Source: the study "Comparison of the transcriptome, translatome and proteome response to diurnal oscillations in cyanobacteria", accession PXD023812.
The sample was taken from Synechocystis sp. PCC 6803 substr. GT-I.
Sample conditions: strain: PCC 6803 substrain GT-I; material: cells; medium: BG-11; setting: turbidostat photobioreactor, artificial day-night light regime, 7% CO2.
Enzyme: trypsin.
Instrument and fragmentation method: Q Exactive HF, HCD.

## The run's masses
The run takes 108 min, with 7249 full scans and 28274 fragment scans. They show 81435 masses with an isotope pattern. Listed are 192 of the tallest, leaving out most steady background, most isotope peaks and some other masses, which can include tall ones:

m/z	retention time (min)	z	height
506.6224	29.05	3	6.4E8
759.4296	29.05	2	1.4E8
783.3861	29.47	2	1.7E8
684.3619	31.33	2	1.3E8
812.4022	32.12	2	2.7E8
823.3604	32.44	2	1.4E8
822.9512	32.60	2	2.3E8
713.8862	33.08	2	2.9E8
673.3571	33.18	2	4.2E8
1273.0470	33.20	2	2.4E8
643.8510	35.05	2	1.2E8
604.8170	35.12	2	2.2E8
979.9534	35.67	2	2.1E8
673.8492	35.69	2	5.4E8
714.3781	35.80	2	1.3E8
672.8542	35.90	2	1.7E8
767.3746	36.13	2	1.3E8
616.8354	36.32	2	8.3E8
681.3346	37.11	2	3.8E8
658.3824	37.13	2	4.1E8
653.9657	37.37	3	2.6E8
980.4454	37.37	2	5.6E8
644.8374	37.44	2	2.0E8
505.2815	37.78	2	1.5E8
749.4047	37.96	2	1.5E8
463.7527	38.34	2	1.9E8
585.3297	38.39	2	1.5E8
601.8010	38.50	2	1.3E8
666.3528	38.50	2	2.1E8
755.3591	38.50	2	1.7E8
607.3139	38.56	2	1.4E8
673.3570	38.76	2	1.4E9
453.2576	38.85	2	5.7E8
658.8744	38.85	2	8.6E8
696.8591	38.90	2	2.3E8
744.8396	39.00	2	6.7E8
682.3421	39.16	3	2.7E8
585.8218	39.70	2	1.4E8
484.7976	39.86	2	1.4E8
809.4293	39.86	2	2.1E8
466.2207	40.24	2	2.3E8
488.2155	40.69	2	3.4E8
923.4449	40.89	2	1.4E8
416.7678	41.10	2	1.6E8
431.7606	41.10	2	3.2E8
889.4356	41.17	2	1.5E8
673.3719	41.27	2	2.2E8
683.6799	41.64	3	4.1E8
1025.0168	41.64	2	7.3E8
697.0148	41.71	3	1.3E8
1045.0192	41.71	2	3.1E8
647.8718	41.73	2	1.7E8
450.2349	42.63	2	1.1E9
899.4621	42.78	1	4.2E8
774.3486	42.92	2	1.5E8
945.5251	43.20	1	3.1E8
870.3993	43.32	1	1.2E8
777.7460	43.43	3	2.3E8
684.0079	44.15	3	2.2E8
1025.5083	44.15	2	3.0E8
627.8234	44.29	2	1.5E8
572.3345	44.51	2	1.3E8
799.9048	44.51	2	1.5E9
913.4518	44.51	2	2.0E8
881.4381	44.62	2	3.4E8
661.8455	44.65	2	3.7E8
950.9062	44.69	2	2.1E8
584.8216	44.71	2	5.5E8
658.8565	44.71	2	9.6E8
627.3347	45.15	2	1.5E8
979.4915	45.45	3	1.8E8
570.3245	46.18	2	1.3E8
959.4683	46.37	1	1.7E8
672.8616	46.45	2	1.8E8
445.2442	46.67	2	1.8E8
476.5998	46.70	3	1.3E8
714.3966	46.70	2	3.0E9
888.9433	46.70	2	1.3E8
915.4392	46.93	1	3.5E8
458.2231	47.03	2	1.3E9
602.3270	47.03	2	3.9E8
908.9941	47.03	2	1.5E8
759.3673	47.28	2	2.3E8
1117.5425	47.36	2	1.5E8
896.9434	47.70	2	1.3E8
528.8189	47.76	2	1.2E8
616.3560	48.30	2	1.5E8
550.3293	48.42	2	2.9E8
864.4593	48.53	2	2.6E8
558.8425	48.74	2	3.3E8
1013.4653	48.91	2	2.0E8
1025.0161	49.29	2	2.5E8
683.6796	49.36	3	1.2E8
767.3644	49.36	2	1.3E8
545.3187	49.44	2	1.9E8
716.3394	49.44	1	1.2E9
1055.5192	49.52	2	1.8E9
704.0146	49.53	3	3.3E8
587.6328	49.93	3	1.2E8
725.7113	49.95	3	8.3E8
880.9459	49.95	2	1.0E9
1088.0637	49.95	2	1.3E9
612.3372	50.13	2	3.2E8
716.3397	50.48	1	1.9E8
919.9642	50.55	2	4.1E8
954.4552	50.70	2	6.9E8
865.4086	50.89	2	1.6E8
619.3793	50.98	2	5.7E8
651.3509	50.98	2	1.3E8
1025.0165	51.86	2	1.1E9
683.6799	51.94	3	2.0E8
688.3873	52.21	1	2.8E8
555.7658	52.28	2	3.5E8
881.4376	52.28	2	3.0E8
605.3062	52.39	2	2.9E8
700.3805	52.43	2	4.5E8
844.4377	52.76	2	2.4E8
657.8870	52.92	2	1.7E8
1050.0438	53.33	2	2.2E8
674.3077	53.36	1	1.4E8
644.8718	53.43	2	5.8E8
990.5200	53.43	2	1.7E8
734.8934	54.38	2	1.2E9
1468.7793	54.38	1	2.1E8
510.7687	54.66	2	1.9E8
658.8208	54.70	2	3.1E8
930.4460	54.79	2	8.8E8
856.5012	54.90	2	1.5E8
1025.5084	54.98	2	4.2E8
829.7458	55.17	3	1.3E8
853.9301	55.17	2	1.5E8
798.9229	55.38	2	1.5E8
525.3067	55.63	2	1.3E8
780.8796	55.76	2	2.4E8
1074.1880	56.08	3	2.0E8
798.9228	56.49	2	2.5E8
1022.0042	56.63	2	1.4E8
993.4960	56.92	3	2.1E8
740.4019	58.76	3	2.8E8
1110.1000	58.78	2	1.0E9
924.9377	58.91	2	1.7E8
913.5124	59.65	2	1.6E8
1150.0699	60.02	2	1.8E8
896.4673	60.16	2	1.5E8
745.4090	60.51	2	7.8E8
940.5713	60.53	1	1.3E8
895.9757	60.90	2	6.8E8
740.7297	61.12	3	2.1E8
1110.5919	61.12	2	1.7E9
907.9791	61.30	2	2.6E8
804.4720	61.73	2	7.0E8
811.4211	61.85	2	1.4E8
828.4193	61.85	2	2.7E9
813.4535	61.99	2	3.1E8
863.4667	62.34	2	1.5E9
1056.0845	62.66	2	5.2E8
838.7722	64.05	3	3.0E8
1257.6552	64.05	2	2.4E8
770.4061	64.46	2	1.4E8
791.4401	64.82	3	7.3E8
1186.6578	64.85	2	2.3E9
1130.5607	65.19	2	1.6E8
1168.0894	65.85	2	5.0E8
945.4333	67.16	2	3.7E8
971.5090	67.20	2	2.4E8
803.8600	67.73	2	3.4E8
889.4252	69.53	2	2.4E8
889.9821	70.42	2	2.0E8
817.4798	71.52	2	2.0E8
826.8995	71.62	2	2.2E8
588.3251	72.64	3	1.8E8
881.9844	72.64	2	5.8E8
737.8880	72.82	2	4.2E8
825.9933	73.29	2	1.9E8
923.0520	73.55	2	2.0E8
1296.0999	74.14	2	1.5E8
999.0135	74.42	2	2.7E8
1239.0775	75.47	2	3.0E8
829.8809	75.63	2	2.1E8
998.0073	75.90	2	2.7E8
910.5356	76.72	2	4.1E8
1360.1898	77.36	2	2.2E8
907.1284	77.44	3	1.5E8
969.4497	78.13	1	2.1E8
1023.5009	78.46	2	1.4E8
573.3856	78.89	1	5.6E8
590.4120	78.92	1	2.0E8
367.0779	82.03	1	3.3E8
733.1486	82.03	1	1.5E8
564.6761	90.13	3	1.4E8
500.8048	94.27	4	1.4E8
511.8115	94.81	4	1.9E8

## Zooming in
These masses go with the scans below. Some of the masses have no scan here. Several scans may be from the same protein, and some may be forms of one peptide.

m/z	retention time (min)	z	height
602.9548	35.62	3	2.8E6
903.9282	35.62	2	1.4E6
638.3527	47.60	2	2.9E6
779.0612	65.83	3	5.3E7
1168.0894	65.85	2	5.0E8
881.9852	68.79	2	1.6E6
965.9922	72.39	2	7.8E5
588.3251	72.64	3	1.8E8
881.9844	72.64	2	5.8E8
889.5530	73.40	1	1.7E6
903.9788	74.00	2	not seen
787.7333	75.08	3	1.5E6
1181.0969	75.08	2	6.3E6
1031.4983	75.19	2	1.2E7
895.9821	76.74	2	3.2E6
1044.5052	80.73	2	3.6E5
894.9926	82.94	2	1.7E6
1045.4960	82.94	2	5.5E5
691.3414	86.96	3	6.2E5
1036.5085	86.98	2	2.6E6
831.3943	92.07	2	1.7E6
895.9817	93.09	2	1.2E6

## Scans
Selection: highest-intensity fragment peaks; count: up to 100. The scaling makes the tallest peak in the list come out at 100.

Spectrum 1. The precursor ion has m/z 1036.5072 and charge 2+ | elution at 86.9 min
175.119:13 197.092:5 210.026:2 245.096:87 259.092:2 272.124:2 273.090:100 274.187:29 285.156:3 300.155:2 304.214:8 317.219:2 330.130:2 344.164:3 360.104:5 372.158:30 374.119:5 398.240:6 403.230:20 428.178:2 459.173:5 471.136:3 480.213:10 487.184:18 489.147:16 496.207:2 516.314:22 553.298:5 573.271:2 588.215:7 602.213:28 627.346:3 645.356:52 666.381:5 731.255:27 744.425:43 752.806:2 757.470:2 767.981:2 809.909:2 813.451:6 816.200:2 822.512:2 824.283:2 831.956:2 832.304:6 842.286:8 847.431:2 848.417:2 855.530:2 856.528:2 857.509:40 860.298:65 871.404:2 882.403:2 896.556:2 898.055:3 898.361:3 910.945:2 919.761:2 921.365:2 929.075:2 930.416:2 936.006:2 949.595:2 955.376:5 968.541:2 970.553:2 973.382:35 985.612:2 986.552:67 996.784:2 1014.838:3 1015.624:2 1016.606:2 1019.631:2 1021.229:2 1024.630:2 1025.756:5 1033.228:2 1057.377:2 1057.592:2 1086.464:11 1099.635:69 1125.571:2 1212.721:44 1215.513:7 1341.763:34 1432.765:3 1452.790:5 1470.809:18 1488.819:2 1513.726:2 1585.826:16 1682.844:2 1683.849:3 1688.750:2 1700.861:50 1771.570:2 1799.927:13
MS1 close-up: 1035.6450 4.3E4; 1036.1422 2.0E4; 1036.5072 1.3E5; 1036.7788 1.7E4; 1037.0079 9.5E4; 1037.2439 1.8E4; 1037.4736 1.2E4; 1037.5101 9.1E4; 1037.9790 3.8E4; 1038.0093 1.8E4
Top hit: [+26.0157]-DMVDDEELLELVELEVR, probable
From: Elongation factor Tu (tuf, P74227)
Assignments: 175.119: y1; 245.096: a2; 259.092: internal EE; 273.090: b2; 274.187: y2; 330.130: internal VDD; 344.164: a3; 360.104: internal DDE; 372.158: b3; 374.119: internal DEE; 403.230: y3; 459.173: internal VDDE; 487.184: b4; 489.147: internal DDEE; 516.314: y4; 602.213: b5; 627.346: y5-H2O; 645.356: y5; 731.255: b6; 744.425: y6; 832.304: a7; 842.286: b7-H2O; 857.509: y7; 860.298: b7; 955.376: b8-H2O; 968.541: y8-H2O; 973.382: b8; 986.552: y8; 1086.464: b9; 1099.635: y9; 1212.721: y10; 1215.513: b10; 1341.763: y11; 1452.790: y12-H2O; 1470.809: y12; 1585.826: y13; 1682.844: y14-H2O; 1683.849: y14-H2O isotope; 1700.861: y14; 1799.927: y15

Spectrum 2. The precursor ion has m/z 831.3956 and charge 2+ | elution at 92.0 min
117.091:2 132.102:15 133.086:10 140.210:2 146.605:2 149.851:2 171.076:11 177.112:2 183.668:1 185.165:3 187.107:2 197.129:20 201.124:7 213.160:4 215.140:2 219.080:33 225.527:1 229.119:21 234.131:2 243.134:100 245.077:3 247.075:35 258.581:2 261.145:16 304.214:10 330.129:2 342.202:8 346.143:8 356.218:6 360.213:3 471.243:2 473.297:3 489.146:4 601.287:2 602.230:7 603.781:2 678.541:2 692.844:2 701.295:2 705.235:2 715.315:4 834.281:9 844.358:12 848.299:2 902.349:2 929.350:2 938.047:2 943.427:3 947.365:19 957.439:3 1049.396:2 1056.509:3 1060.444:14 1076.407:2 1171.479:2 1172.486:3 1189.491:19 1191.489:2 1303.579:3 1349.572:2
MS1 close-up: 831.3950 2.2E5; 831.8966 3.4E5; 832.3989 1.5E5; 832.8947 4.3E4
Top hit: DMVDDEELLELVEL, secure
From: Elongation factor Tu (tuf, P74227)
Assignments: 132.102: y1; 185.165: internal LV-CO; 201.124: internal VE-CO; 213.160: internal LV; 219.080: a2; 229.119: internal VE; 243.134: y2-H2O; 245.077: internal DE; 247.075: b2; 261.145: y2; 330.129: internal VDD; 342.202: y3-H2O; 346.143: b3; 356.218: internal ELL; 360.213: y3; 471.243: internal ELVE; 473.297: y4; 489.146: internal DDEE; 705.235: b6; 834.281: b7; 929.350: b8-H2O; 947.365: b8; 1060.444: b9; 1171.479: b10-H2O; 1172.486: b10-H2O isotope; 1189.491: b10

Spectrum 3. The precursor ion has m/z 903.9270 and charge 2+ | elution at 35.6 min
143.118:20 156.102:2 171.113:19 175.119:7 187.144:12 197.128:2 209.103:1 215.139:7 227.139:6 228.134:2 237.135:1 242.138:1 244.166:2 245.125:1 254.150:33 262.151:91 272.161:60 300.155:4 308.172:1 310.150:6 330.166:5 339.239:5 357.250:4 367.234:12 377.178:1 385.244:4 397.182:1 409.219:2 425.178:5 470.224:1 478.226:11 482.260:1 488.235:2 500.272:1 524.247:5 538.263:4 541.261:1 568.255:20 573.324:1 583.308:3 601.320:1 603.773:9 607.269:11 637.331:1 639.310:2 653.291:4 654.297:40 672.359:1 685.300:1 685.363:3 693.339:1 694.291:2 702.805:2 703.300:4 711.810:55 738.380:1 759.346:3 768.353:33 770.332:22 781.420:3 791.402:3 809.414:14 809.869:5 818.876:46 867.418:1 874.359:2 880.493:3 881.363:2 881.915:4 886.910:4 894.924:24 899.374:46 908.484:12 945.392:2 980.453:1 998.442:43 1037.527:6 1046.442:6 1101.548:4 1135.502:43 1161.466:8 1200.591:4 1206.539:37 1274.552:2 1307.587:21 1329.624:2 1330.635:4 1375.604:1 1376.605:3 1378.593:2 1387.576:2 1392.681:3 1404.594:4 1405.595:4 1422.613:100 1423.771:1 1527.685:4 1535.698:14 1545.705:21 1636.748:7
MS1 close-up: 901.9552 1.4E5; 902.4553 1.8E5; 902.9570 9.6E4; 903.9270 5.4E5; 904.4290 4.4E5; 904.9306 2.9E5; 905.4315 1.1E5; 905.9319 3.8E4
Top hit: GITIN[+0.9840]TAHVEYETDSR, secure
From: Elongation factor Tu (tuf, P74227)
Assignments: 143.118: a2; 171.113: b2; 175.119: y1; 187.144: internal IT-CO; 197.128: internal IT-H2O; 209.103: internal AH; 215.139: internal IT; 237.135: internal HV; 244.166: a3; 245.125: y2-NH3; 254.150: b3-H2O; 262.151: y2; 272.161: b3; 308.172: internal AHV; 310.150: internal TAH; 330.166: internal TIN[+0.9840]; 357.250: a4; 367.234: b4-H2O; 377.178: y3; 385.244: b4; 409.219: internal TAHV; 425.178: internal N[+0.9840]TAH; 478.226: y4; 482.260: b5-H2O; 500.272: b5; 568.255: y9++; 573.324: a6; 583.308: b6-H2O; 601.320: b6; 603.773: y10++; 607.269: y5; 654.297: y11++; 672.359: b7; 702.805: y12-H2O++; 703.300: y12-NH3++; 711.810: y12++; 759.346: y13-H2O++; 768.353: y13++; 770.332: y6; 781.420: a8; 791.402: b8-H2O; 809.414: b8; 809.869: y14-H2O++; 818.876: y14++; 880.493: a9; 881.363: y7-H2O; 894.924: parent-H2O++; 899.374: y7; 908.484: b9; 998.442: y8; 1037.527: b10; 1135.502: y9; 1200.591: b11; 1206.539: y10; 1307.587: y11; 1329.624: b12; 1404.594: y12-H2O; 1405.595: y12-NH3; 1422.613: y12; 1527.685: b14-H2O; 1535.698: y13; 1545.705: b14; 1636.748: y14

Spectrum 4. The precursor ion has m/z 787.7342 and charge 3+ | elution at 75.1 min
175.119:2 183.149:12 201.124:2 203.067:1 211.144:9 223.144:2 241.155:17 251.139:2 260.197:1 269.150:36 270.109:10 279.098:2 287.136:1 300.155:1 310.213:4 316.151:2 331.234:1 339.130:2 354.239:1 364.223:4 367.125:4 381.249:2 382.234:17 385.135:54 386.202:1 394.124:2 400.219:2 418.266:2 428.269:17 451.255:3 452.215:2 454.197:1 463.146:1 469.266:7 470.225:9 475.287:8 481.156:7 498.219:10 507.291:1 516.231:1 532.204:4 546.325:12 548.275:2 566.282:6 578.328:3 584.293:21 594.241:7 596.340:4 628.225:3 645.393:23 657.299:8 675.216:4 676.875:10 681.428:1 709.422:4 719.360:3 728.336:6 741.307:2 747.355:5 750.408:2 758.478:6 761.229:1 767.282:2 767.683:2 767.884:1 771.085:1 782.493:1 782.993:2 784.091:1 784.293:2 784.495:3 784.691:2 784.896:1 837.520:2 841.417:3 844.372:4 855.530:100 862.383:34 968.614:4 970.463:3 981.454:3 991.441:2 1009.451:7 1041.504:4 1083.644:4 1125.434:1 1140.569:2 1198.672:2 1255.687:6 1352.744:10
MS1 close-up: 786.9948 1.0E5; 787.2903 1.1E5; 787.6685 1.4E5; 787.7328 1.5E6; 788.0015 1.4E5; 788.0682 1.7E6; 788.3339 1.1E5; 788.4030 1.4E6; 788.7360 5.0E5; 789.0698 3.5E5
Top hit: [+26.0157]-ELLSDYDFPGDDIPIVAGSALK, probable
From: Elongation factor Tu (tuf, P74227)
Assignments: 183.149: internal IP-CO; 201.124: y4-NH3++; 203.067: internal SD; 211.144: internal IP; 241.155: a2; 251.139: b2-H2O; 260.197: y2; 269.150: b2; 270.109: internal PGD; 279.098: internal DY; 287.136: internal AGSA; 310.213: internal PIV; 316.151: internal LSD; 331.234: y3; 354.239: a3; 364.223: b3-H2O; 381.249: internal PIVA; 382.234: b3; 385.135: internal PGDD; 394.124: internal DYD; 418.266: y4; 428.269: y9++; 451.255: b4-H2O; 469.266: b4; 475.287: y5; 481.156: internal SDYD; 498.219: internal PGDDI; 546.325: y6; 566.282: b5-H2O; 584.293: b5; 645.393: y7; 676.875: y14++; 719.360: a6; 747.355: b6; 750.408: y15++; 758.478: y8; 837.520: y9-H2O; 844.372: b7-H2O; 855.530: y9; 862.383: b7; 968.614: y10; 981.454: a8; 991.441: b8-H2O; 1009.451: b8; 1083.644: y11; 1198.672: y12; 1255.687: y13; 1352.744: y14

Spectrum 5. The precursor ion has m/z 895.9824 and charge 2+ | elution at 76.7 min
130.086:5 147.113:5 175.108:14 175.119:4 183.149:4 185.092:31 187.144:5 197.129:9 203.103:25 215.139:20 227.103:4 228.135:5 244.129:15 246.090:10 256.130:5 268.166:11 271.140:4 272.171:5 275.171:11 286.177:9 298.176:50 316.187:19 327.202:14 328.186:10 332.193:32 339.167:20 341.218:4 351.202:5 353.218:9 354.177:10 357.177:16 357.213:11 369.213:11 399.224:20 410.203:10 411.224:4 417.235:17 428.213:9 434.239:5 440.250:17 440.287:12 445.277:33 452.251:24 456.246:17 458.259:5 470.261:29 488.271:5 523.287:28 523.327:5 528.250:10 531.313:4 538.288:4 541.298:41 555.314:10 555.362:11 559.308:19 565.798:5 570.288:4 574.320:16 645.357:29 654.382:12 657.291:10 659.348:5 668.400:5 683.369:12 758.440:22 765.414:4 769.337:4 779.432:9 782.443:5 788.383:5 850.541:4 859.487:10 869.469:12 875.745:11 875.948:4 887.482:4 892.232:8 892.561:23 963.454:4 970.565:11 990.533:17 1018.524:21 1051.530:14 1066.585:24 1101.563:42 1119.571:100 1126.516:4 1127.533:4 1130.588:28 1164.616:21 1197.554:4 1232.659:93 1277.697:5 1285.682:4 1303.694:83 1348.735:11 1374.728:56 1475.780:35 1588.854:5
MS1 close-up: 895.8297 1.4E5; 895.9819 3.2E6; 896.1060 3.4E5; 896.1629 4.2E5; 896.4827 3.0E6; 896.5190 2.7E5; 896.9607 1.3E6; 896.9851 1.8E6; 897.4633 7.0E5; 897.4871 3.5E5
Top hit: TTLTAAITMT[+27.9949]LAELGGAK, favoured; else TTLTAAIT[+27.9949]MTLAELGGAK, outside chance
From: Elongation factor Tu (tuf, P74227)
Assignments for the leading candidate: 130.086: y1-NH3; 147.113: y1; 175.108: a2; 185.092: b2-H2O; 187.144: internal TL-CO; 197.129: internal TL-H2O; 203.103: b2; 215.139: internal TL; 228.135: internal LGG; 244.129: internal TAA; 268.166: internal LTA-H2O; 275.171: y3; 286.177: internal LTA; 298.176: b3-H2O; 316.187: b3; 332.193: y4; 357.177: internal ELGG; 357.213: internal LTAA; 399.224: b4-H2O; 417.235: b4; 445.277: y5; 470.261: b5-H2O; 488.271: b5; 531.313: a6; 541.298: b6-H2O; 559.308: b6; 574.320: y6; 645.357: y7; 654.382: b7-H2O; 758.440: y8; 869.469: y9-H2O; 887.482: y9; 1018.524: y10; 1101.563: y11-H2O; 1119.571: y11; 1232.659: y12; 1285.682: y13-H2O; 1303.694: y13; 1374.728: y14; 1475.780: y15; 1588.854: y16

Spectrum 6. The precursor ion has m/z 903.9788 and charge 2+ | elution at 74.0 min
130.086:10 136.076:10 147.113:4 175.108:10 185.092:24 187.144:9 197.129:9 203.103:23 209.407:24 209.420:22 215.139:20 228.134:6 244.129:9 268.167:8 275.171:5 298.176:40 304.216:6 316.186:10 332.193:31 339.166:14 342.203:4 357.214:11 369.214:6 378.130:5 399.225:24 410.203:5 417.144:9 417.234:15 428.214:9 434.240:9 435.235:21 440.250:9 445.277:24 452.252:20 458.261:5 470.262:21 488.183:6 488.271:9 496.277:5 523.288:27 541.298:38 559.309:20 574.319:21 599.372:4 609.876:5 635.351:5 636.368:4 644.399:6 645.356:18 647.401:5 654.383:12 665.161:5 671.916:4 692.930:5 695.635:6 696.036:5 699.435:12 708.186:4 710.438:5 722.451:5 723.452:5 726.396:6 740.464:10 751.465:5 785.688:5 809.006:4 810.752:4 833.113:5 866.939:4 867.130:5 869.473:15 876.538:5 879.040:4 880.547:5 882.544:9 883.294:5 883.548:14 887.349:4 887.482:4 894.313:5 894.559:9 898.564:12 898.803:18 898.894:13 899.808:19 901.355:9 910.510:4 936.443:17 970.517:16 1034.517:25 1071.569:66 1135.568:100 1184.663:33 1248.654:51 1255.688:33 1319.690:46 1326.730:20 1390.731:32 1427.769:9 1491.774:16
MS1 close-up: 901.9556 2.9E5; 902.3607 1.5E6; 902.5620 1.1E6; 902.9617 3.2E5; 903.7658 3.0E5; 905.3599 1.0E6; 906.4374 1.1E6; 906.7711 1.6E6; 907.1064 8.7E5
Top hit: TTLTAAITM[+15.9949]T[+27.9949]LAELGGAK, probable
From: Elongation factor Tu (tuf, P74227)
Assignments: 130.086: y1-NH3; 147.113: y1; 175.108: a2; 185.092: b2-H2O; 187.144: internal TL-CO; 197.129: internal TL-H2O; 203.103: b2; 215.139: internal TL; 228.134: internal LGG; 244.129: internal TAA; 275.171: y3; 298.176: b3-H2O; 316.186: b3; 332.193: y4; 357.214: internal LTAA; 378.130: internal TM[+15.9949]T[+27.9949]; 399.225: b4-H2O; 417.234: b4; 445.277: y5; 470.262: b5-H2O; 488.271: b5; 541.298: b6-H2O; 559.309: b6; 574.319: y6; 645.356: y7; 654.383: b7-H2O; 869.473: y9-H2O; 887.482: y9; 970.517: y10-CH4SO; 1034.517: y10; 1071.569: y11-CH4SO; 1135.568: y11; 1248.654: y12; 1255.688: y13-CH4SO; 1319.690: y13; 1326.730: y14-CH4SO; 1390.731: y14; 1427.769: y15-CH4SO; 1491.774: y15

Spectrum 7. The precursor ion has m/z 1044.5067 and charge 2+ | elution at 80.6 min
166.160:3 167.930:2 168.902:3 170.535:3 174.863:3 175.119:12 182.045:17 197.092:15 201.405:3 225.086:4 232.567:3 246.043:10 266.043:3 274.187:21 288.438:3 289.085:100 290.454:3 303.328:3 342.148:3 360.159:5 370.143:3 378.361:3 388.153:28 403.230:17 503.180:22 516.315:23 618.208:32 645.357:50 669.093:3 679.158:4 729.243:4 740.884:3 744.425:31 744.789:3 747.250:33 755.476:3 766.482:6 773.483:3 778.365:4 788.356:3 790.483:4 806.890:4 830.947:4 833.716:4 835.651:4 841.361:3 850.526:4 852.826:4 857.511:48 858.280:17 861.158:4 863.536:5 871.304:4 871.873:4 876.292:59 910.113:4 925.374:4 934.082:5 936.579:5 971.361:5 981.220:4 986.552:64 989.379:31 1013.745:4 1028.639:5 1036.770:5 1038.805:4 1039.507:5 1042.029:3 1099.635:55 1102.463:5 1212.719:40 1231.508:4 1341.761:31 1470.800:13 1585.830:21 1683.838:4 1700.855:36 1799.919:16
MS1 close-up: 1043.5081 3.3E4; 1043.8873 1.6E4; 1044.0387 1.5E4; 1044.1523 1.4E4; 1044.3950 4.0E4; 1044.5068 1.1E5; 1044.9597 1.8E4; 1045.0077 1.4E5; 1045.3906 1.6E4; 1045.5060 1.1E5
Compared with scan 1, the neutral mass is about 16.00 Da heavier. The peaks in common include scan 1's y8, y9, y10, y11, y12, y13, y14 and y15. Moved by the same mass: scan 1's b2 to 289.085, b3 to 388.153, b4 to 503.180, b5 to 618.208, b6 to 747.250.
Top hit: [+26.0157]-DM[+15.9949]VDDEELLELVELEVR, probable
From: Elongation factor Tu (tuf, P74227)
Assignments: 175.119: y1; 225.086: b2-CH4SO; 274.187: y2; 289.085: b2; 360.159: a3; 370.143: b3-H2O; 388.153: b3; 403.230: y3; 503.180: b4; 516.315: y4; 618.208: b5; 645.357: y5; 729.243: b6-H2O; 744.425: y6; 747.250: b6; 857.511: y7; 858.280: b7-H2O; 876.292: b7; 925.374: b8-CH4SO; 971.361: b8-H2O; 986.552: y8; 989.379: b8; 1099.635: y9; 1102.463: b9; 1212.719: y10; 1231.508: b10; 1341.761: y11; 1470.800: y12; 1585.830: y13; 1683.838: y14-NH3; 1700.855: y14; 1799.919: y15

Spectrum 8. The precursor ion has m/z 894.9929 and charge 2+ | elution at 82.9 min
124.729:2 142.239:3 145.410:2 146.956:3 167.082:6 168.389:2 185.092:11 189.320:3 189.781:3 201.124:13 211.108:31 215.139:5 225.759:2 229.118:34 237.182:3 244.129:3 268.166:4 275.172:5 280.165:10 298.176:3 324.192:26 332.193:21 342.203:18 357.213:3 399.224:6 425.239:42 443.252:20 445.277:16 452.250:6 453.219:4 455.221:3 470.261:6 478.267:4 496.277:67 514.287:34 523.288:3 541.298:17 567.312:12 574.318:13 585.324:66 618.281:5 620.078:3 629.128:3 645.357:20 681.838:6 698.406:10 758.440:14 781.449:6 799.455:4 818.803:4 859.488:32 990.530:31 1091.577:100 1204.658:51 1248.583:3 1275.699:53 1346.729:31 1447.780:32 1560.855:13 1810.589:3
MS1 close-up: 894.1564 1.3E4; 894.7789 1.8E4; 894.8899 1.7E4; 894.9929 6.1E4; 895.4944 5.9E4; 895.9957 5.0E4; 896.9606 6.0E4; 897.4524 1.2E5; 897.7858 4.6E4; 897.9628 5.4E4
Against scan 6, the neutral mass is about 17.97 Da lighter. The peaks in common include scan 6's y3, y4, y5, y6 and y7.
Top hit: [+26.0157]-TTLTAAITMTLAELGGAK, probable
From: Elongation factor Tu (tuf, P74227)
Assignments: 201.124: a2; 211.108: b2-H2O; 215.139: internal TL; 229.118: b2; 244.129: internal TAA; 275.172: y3; 324.192: b3-H2O; 332.193: y4; 342.203: b3; 357.213: internal LTAA; 425.239: b4-H2O; 443.252: b4; 445.277: y5; 496.277: b5-H2O; 514.287: b5; 567.312: b6-H2O; 574.318: y6; 585.324: b6; 645.357: y7; 698.406: b7; 758.440: y8; 781.449: b8-H2O; 799.455: b8; 859.488: y9; 990.530: y10; 1091.577: y11; 1204.658: y12; 1275.699: y13; 1346.729: y14; 1447.780: y15; 1560.855: y16

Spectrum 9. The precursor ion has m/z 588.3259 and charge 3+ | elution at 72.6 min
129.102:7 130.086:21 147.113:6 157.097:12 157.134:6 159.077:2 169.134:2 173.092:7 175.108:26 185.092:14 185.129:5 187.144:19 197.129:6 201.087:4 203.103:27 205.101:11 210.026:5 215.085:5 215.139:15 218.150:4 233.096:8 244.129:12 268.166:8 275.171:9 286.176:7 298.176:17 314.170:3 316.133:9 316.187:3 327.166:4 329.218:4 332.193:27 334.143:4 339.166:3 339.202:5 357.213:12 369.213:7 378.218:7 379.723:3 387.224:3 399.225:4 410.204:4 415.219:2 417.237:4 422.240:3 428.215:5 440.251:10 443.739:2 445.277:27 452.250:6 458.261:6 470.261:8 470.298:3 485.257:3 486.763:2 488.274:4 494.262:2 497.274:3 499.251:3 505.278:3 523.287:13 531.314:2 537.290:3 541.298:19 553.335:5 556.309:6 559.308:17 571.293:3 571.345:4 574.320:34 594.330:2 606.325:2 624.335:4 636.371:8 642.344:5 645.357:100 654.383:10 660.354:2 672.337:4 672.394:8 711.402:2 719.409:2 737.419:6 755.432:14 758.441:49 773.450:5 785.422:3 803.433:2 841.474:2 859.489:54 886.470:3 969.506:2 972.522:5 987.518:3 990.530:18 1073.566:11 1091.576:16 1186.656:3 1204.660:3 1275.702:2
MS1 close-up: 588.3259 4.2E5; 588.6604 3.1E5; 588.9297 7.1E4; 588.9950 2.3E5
Relative to scan 8, this peptide measures about 26.02 Da lighter. The peaks in common include that scan's y6, y7, y8, y9, y10, y11, y12 and y13. Shifted by that mass: scan 8's b2 to 203.103, b3 to 316.187, b4 to 417.237, b5 to 488.274, b6 to 559.308.
Top hit: TTLTAAITMTLAELGGAK, secure
From: Elongation factor Tu (tuf, P74227)
Assignments: 129.102: y1-H2O; 130.086: y1-NH3; 147.113: y1; 157.134: internal AI-CO; 173.092: internal TA; 175.108: a2; 185.092: b2-H2O; 185.129: internal AI; 187.144: internal TL-CO; 197.129: internal TL-H2O; 201.087: internal AE; 203.103: b2; 205.101: internal TM-CO; 215.085: internal TM-H2O; 215.139: internal TL; 218.150: y2; 233.096: internal TM; 244.129: internal TAA; 268.166: internal LTA-H2O; 275.171: y3; 286.176: internal LTA; 298.176: b3-H2O; 314.170: internal LAE; 316.133: internal TMT-H2O; 316.187: b3; 332.193: y4; 334.143: internal TMT; 357.213: internal LTAA; 379.723: y8++; 387.224: internal TLTA; 399.225: b4-H2O; 415.219: internal TLAE; 417.237: b4; 445.277: y5; 470.261: b5-H2O; 486.763: y10-H2O++; 488.274: b5; 531.314: a6; 537.290: y11-H2O++; 541.298: b6-H2O; 556.309: y6-H2O; 559.308: b6; 574.320: y6; 645.357: y7; 654.383: b7-H2O; 672.394: b7; 755.432: b8-H2O; 758.441: y8; 841.474: y9-H2O; 859.489: y9; 886.470: b9-H2O; 972.522: y10-H2O; 987.518: b10-H2O; 990.530: y10; 1073.566: y11-H2O; 1091.576: y11; 1186.656: y12-H2O; 1204.660: y12; 1275.702: y13

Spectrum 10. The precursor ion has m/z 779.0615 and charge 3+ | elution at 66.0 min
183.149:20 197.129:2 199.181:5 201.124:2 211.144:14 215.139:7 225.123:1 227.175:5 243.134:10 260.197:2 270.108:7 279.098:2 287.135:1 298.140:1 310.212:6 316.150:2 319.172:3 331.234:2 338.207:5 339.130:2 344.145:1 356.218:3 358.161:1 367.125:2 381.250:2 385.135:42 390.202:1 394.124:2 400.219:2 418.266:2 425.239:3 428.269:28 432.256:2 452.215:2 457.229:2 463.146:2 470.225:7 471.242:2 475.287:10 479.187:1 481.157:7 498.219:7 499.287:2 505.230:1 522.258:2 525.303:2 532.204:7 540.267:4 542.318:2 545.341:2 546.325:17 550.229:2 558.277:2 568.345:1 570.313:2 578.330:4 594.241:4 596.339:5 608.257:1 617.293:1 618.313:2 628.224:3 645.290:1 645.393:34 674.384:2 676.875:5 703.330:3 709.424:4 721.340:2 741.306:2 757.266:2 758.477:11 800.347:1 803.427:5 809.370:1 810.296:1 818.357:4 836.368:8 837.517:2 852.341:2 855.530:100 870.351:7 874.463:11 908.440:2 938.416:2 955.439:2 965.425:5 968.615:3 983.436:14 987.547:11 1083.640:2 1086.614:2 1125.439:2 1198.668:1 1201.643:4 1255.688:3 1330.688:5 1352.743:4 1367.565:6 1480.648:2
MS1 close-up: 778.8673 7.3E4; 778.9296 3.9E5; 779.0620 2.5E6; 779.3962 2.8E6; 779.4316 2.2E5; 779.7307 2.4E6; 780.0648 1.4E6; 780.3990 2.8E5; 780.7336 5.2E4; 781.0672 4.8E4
Compared with scan 4, the neutral mass is about 26.02 Da lighter. Recurring here: scan 4's y9, y9++, y10, y11, y12, y13, y14 and y14++. Shifted by that mass: that scan's b2 to 243.134, b3 to 356.218, b5 to 558.277, b6 to 721.340, b7 to 836.368.
Top hit: ELLSDYDFPGDDIPIVAGSALK, secure
From: Elongation factor Tu (tuf, P74227)
Assignments: 183.149: internal IP-CO; 199.181: internal LL-CO; 201.124: y4-NH3++; 211.144: internal IP; 215.139: a2; 225.123: b2-H2O; 227.175: internal LL; 243.134: b2; 260.197: y2; 270.108: internal PGD; 279.098: internal DY; 287.135: internal AGSA; 298.140: internal LSD-H2O; 310.212: internal PIV; 316.150: internal LSD; 331.234: y3; 338.207: b3-H2O; 344.145: internal DDI; 356.218: b3; 381.250: internal PIVA; 385.135: internal PGDD; 394.124: internal DYD; 418.266: y4; 425.239: b4-H2O; 428.269: y9++; 475.287: y5; 481.157: internal SDYD; 498.219: internal PGDDI; 525.303: internal PIVAGS; 540.267: b5-H2O; 546.325: y6; 558.277: b5; 645.393: y7; 676.875: y14++; 703.330: b6-H2O; 721.340: b6; 758.477: y8; 818.357: b7-H2O; 836.368: b7; 837.517: y9-H2O; 855.530: y9; 955.439: a8; 965.425: b8-H2O; 968.615: y10; 983.436: b8; 1083.640: y11; 1198.668: y12; 1255.688: y13; 1352.743: y14; 1367.565: b12; 1480.648: b13

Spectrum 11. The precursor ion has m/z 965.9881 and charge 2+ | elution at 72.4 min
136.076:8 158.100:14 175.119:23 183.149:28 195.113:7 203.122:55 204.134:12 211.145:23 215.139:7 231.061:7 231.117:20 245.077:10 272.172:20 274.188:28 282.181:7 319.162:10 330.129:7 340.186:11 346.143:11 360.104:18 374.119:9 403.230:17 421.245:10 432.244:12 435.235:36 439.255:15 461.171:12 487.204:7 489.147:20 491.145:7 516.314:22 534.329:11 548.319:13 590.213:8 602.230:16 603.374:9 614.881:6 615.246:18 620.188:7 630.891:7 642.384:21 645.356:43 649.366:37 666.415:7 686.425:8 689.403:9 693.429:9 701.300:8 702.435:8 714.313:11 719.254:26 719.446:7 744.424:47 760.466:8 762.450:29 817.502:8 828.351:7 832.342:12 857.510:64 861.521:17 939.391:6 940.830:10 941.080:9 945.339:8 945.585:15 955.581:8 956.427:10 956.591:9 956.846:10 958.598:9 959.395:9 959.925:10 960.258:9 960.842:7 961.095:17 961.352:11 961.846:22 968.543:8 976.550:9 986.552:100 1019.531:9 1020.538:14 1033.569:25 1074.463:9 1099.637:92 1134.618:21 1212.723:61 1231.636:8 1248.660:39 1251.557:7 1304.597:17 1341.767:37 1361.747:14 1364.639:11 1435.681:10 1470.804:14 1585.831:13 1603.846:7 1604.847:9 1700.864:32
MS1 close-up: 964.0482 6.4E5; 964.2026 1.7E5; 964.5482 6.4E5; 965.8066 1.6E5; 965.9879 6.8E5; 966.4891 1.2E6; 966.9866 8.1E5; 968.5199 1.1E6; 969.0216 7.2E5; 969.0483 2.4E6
Compared with scan 1, the neutral mass is about 141.04 Da lighter. The peaks in common include that scan's y7, y8, y9, y10, y11, y12, y13 and y14. Shifted by that mass: that scan's b3 to 231.117 (b2 here), b4 to 346.143 (b3 here), b5 to 461.171 (b4 here), b6 to 590.213 (b5 here), b7 to 719.254 (b6 here).
Top hit: MVDDEELLELVELEVR, secure
From: Elongation factor Tu (tuf, P74227)
Assignments: 175.119: y1; 203.122: a2; 231.061: internal DD; 231.117: b2; 245.077: internal DE; 274.188: y2; 330.129: internal VDD; 346.143: b3; 360.104: internal DDE; 374.119: internal DEE; 403.230: y3; 461.171: b4; 487.204: internal DEEL; 489.147: internal DDEE; 516.314: y4; 590.213: b5; 645.356: y5; 719.254: b6; 744.424: y6; 832.342: b7; 857.510: y7; 968.543: y8-H2O; 986.552: y8; 1074.463: b9; 1099.637: y9; 1212.723: y10; 1341.767: y11; 1470.804: y12; 1585.831: y13; 1700.864: y14

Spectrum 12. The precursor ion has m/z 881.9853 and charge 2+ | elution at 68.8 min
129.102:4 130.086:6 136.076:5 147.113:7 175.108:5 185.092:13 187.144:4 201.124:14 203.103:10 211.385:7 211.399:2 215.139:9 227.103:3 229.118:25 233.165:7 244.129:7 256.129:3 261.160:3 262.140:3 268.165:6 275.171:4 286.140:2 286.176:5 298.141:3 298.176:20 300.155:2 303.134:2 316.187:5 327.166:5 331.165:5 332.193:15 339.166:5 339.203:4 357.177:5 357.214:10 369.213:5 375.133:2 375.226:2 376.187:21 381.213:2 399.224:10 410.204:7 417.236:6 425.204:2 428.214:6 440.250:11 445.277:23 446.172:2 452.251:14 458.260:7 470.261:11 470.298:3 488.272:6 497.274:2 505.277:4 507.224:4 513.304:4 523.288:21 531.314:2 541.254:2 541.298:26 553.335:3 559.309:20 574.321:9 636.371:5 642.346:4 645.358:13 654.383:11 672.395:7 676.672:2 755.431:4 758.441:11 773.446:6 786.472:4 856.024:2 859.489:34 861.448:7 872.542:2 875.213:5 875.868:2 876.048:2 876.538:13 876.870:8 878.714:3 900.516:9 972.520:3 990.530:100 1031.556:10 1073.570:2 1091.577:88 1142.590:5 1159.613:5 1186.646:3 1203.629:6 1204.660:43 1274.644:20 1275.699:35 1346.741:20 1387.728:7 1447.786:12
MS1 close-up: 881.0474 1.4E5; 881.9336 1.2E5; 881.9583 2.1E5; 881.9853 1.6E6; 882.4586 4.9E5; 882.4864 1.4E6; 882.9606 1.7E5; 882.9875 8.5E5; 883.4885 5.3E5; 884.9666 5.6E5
Same neutral mass as scan 9, at another charge, but 4 min earlier. Recurring here: that scan's y6, y7, y8, y9, y10, y11, y12 and y13.
Top hit: TTLTAAITMTLAELGGAK, secure
From: Elongation factor Tu (tuf, P74227)
Assignments: 129.102: y1-H2O; 130.086: y1-NH3; 147.113: y1; 175.108: a2; 185.092: b2-H2O; 187.144: internal TL-CO; 201.124: y2-NH3; 203.103: b2; 215.139: internal TL; 244.129: internal TAA; 268.165: internal LTA-H2O; 275.171: y3; 286.176: internal LTA; 298.176: b3-H2O; 300.155: internal ELG; 316.187: b3; 332.193: y4; 357.177: internal ELGG; 357.214: internal LTAA; 399.224: b4-H2O; 417.236: b4; 445.277: y5; 470.261: b5-H2O; 488.272: b5; 531.314: a6; 541.298: b6-H2O; 559.309: b6; 574.321: y6; 645.358: y7; 654.383: b7-H2O; 672.395: b7; 755.431: b8-H2O; 758.441: y8; 773.446: b8; 859.489: y9; 972.520: y10-H2O; 990.530: y10; 1073.570: y11-H2O; 1091.577: y11; 1186.646: y12-H2O; 1204.660: y12; 1275.699: y13; 1346.741: y14; 1447.786: y15

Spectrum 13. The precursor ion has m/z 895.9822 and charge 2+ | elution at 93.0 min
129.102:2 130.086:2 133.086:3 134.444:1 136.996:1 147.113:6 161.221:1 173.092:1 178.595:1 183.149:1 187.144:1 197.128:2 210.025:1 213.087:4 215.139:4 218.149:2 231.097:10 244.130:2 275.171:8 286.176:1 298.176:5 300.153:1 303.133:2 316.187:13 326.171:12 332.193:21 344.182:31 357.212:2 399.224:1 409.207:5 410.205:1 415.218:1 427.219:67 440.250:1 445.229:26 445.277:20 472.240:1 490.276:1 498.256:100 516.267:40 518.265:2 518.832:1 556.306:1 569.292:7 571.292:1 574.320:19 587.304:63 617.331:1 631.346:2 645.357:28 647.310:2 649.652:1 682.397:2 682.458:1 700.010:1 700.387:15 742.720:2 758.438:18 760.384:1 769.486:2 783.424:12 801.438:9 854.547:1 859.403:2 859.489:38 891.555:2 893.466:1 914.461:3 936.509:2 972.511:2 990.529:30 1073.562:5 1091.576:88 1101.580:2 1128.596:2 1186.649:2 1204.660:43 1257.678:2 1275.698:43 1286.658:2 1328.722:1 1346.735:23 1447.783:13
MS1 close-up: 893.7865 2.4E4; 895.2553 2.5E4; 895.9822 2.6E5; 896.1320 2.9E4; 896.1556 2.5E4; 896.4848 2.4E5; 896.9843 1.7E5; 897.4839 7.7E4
Relative to scan 6, the neutral mass is about 15.99 Da lighter. Recurring here: that scan's y1, y3, y4, y5, y6 and y7.
Top hit: [+27.9949]-TTLTAAITMTLAELGGAK, favoured; else TT[+27.9949]LTAAITMTLAELGGAK, outside chance; else T[+27.9949]TLTAAITMTLAELGGAK, outside chance
From: Elongation factor Tu (tuf, P74227)
Assignments for the leading candidate: 129.102: y1-H2O; 130.086: y1-NH3; 147.113: y1; 173.092: internal TA; 187.144: internal TL-CO; 197.128: internal TL-H2O; 213.087: b2-H2O; 215.139: internal TL; 218.149: y2; 231.097: b2; 244.130: internal TAA; 275.171: y3; 286.176: internal LTA; 300.153: internal ELG; 316.187: a3; 326.171: b3-H2O; 332.193: y4; 344.182: b3; 357.212: internal LTAA; 415.218: internal TLAE; 427.219: b4-H2O; 445.229: b4; 445.277: y5; 498.256: b5-H2O; 516.267: b5; 556.306: y6-H2O; 569.292: b6-H2O; 574.320: y6; 587.304: b6; 645.357: y7; 700.387: b7; 758.438: y8; 783.424: b8-H2O; 801.438: b8; 859.489: y9; 914.461: b9-H2O; 972.511: y10-H2O; 990.529: y10; 1073.562: y11-H2O; 1091.576: y11; 1128.596: b11-H2O; 1186.649: y12-H2O; 1204.660: y12; 1257.678: y13-H2O; 1275.698: y13; 1328.722: y14-H2O; 1346.735: y14; 1447.783: y15

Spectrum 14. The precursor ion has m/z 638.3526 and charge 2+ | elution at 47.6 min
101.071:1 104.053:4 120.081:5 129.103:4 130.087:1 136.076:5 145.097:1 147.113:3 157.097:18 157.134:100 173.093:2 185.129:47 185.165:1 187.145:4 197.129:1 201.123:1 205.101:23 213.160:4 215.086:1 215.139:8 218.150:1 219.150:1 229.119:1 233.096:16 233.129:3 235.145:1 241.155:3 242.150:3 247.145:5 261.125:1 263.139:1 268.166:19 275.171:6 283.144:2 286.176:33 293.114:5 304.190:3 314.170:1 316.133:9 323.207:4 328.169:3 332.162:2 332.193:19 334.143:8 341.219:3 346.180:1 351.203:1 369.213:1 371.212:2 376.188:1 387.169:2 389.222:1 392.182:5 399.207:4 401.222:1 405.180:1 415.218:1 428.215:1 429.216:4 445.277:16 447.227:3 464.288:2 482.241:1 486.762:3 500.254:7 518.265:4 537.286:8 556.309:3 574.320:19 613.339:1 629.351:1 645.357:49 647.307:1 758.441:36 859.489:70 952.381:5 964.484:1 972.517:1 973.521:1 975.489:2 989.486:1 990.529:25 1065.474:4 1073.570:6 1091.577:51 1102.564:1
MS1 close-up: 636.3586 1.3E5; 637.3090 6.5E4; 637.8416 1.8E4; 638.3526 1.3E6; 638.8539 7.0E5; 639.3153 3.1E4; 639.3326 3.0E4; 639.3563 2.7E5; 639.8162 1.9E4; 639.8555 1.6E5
Compared with scan 9, this peptide measures about 487.27 Da lighter. Shared peaks include scan 9's y4, y5, y6, y7, y8, y9, y10 and y11. Shifted by that mass: that scan's b7 to 185.129 (b2 here).
Top hit: AITMTLAELGGAK, secure
From: Elongation factor Tu (tuf, P74227)
Assignments: 104.053: imm. M; 129.103: y1-H2O; 130.087: y1-NH3; 147.113: y1; 157.134: a2; 185.129: b2; 187.145: internal IT-CO; 197.129: internal IT-H2O; 201.123: y2-NH3; 205.101: internal TM-CO; 215.086: internal TM-H2O; 215.139: internal IT; 218.150: y2; 233.096: internal TM; 268.166: b3-H2O; 275.171: y3; 286.176: b3; 314.170: internal LAE; 316.133: internal TMT-H2O; 328.169: internal ITM-H2O; 332.193: y4; 334.143: internal TMT; 346.180: internal ITM; 371.212: y8-NH3++; 399.207: b4-H2O; 415.218: internal TLAE; 445.277: y5; 447.227: internal ITMT; 486.762: y10-H2O++; 500.254: b5-H2O; 518.265: b5; 537.286: y11-H2O++; 556.309: y6-H2O; 574.320: y6; 613.339: b6-H2O; 629.351: parent-H2O++; 645.357: y7; 758.441: y8; 859.489: y9; 972.517: y10-H2O; 990.529: y10; 1073.570: y11-H2O; 1091.577: y11

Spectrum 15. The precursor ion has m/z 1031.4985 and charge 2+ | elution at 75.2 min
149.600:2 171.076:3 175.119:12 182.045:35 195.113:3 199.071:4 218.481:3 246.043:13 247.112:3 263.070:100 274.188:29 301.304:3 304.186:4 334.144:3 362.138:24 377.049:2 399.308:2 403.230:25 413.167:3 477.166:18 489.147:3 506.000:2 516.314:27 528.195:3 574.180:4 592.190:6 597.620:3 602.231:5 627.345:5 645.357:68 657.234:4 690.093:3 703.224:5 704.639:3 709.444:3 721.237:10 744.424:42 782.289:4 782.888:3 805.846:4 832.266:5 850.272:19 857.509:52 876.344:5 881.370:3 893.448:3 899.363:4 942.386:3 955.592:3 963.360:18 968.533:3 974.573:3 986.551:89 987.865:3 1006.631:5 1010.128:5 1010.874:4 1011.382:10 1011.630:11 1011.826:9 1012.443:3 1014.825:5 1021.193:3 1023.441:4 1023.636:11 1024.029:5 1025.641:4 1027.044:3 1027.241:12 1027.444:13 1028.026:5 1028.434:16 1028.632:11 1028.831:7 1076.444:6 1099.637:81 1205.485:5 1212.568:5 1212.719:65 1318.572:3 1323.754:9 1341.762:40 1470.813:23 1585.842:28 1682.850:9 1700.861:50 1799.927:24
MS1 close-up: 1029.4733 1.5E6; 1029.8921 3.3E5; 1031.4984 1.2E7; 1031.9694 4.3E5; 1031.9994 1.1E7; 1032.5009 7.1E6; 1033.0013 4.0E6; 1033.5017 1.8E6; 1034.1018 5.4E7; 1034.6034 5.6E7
Against scan 7, this peptide measures about 26.02 Da lighter. The peaks in common include scan 7's y8, y9, y10, y11, y12, y13, y14 and y15. Moved by the same mass: scan 7's b2 to 263.070, b3 to 362.138, b4 to 477.166, b5 to 592.190, b6 to 721.237.
Top hit: DM[+15.9949]VDDEELLELVELEVR, secure
From: Elongation factor Tu (tuf, P74227)
Assignments: 175.119: y1; 199.071: b2-CH4SO; 247.112: internal M[+15.9949]V; 263.070: b2; 274.188: y2; 334.144: a3; 362.138: b3; 403.230: y3; 413.167: b4-CH4SO; 477.166: b4; 489.147: internal DDEE; 516.314: y4; 528.195: b5-CH4SO; 574.180: b5-H2O; 592.190: b5; 627.345: y5-H2O; 645.357: y5; 657.234: b6-CH4SO; 703.224: b6-H2O; 721.237: b6; 744.424: y6; 832.266: b7-H2O; 850.272: b7; 857.509: y7; 899.363: b8-CH4SO; 963.360: b8; 968.533: y8-H2O; 986.551: y8; 1012.443: b9-CH4SO; 1076.444: b9; 1099.637: y9; 1205.485: b10; 1212.719: y10; 1318.572: b11; 1323.754: y11-H2O; 1341.762: y11; 1470.813: y12; 1585.842: y13; 1682.850: y14-H2O; 1700.861: y14; 1799.927: y15

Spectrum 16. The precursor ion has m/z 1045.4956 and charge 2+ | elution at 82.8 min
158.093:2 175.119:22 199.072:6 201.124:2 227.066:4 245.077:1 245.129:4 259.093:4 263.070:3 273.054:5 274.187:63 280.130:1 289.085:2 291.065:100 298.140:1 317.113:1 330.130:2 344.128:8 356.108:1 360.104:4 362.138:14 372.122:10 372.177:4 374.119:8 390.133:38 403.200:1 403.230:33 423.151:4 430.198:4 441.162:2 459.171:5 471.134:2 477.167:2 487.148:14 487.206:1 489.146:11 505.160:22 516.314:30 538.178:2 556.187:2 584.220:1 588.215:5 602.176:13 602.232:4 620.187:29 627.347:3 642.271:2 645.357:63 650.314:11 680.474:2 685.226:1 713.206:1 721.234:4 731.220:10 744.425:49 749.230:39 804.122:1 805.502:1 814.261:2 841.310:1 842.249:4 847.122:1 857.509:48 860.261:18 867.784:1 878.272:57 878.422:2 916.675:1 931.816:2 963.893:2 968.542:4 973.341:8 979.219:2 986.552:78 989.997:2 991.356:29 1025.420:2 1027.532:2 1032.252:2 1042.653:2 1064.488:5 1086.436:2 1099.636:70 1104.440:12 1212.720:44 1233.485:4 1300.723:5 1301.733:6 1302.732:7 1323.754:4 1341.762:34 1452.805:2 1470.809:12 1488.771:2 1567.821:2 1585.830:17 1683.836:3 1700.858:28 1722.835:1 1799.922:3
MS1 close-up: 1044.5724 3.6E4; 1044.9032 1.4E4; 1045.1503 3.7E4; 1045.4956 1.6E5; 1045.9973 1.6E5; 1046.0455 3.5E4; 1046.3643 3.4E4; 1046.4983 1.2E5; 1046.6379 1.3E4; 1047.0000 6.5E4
Compared with scan 15, this peptide measures about 27.99 Da heavier. The peaks in common include scan 15's y8, y9, y10, y11, y12, y13, y14 and y15. Moved by the same mass: that scan's b2 to 291.065, b3 to 390.133, b4 to 505.160, b5 to 620.187, b6 to 749.230.
Top hit: [+27.9949]-DM[+15.9949]VDDEELLELVELEVR, probable
From: Elongation factor Tu (tuf, P74227)
Assignments: 158.093: y1-NH3; 175.119: y1; 227.066: b2-CH4SO; 245.077: internal DE; 259.093: internal EE; 263.070: a2; 273.054: b2-H2O; 274.187: y2; 291.065: b2; 330.130: internal VDD; 356.108: internal DEE-H2O; 360.104: internal DDE; 362.138: a3; 372.122: b3-H2O; 372.177: internal EEL; 374.119: internal DEE; 390.133: b3; 403.230: y3; 441.162: b4-CH4SO; 459.171: internal VDDE; 477.167: a4; 487.148: b4-H2O; 487.206: internal DEEL; 489.146: internal DDEE; 505.160: b4; 516.314: y4; 556.187: b5-CH4SO; 602.176: b5-H2O; 620.187: b5; 627.347: y5-H2O; 645.357: y5; 721.234: a6; 731.220: b6-H2O; 744.425: y6; 749.230: b6; 857.509: y7; 860.261: b7-H2O; 878.272: b7; 968.542: y8-H2O; 973.341: b8-H2O; 986.552: y8; 991.356: b8; 1086.436: b9-H2O; 1099.636: y9; 1104.440: b9; 1212.720: y10; 1233.485: b10; 1323.754: y11-H2O; 1341.762: y11; 1452.805: y12-H2O; 1470.809: y12; 1567.821: y13-H2O; 1585.830: y13; 1683.836: y14-NH3; 1700.858: y14; 1799.922: y15

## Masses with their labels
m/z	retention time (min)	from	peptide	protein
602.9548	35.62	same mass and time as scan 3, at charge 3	GITIN[+0.9840]TAHVEYETDSR	tuf
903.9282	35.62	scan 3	GITIN[+0.9840]TAHVEYETDSR	tuf
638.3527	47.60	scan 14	AITMTLAELGGAK	tuf
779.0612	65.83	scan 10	ELLSDYDFPGDDIPIVAGSALK	tuf
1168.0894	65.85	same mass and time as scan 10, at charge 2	ELLSDYDFPGDDIPIVAGSALK	tuf
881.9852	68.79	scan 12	TTLTAAITMTLAELGGAK	tuf
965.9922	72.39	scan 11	MVDDEELLELVELEVR	tuf
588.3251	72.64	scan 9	TTLTAAITMTLAELGGAK	tuf
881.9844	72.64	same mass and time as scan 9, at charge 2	TTLTAAITMTLAELGGAK	tuf
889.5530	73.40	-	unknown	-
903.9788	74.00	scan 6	TTLTAAITM[+15.9949]T[+27.9949]LAELGGAK	tuf
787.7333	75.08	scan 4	[+26.0157]-ELLSDYDFPGDDIPIVAGSALK	tuf
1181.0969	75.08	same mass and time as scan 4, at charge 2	[+26.0157]-ELLSDYDFPGDDIPIVAGSALK	tuf
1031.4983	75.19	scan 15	DM[+15.9949]VDDEELLELVELEVR	tuf
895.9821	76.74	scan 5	TTLTAAITMT[+27.9949]LAELGGAK (site uncertain)	tuf
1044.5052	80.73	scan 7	[+26.0157]-DM[+15.9949]VDDEELLELVELEVR	tuf
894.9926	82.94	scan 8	[+26.0157]-TTLTAAITMTLAELGGAK	tuf
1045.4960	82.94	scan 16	[+27.9949]-DM[+15.9949]VDDEELLELVELEVR	tuf
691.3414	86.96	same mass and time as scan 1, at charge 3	[+26.0157]-DMVDDEELLELVELEVR	tuf
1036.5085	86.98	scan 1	[+26.0157]-DMVDDEELLELVELEVR	tuf
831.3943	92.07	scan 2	DMVDDEELLELVEL	tuf
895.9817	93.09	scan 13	[+27.9949]-TTLTAAITMTLAELGGAK (site uncertain)	tuf

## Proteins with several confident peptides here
- Scans 1, 2, 3, 4, 5, 6, 7, 8, 9, 10, 11, 12, 13, 14, 15 and 16: 7 peptides of Elongation factor Tu (tuf, P74227). These scans cover residues 26-43, 60-75 and 139-177 of its 399 residues.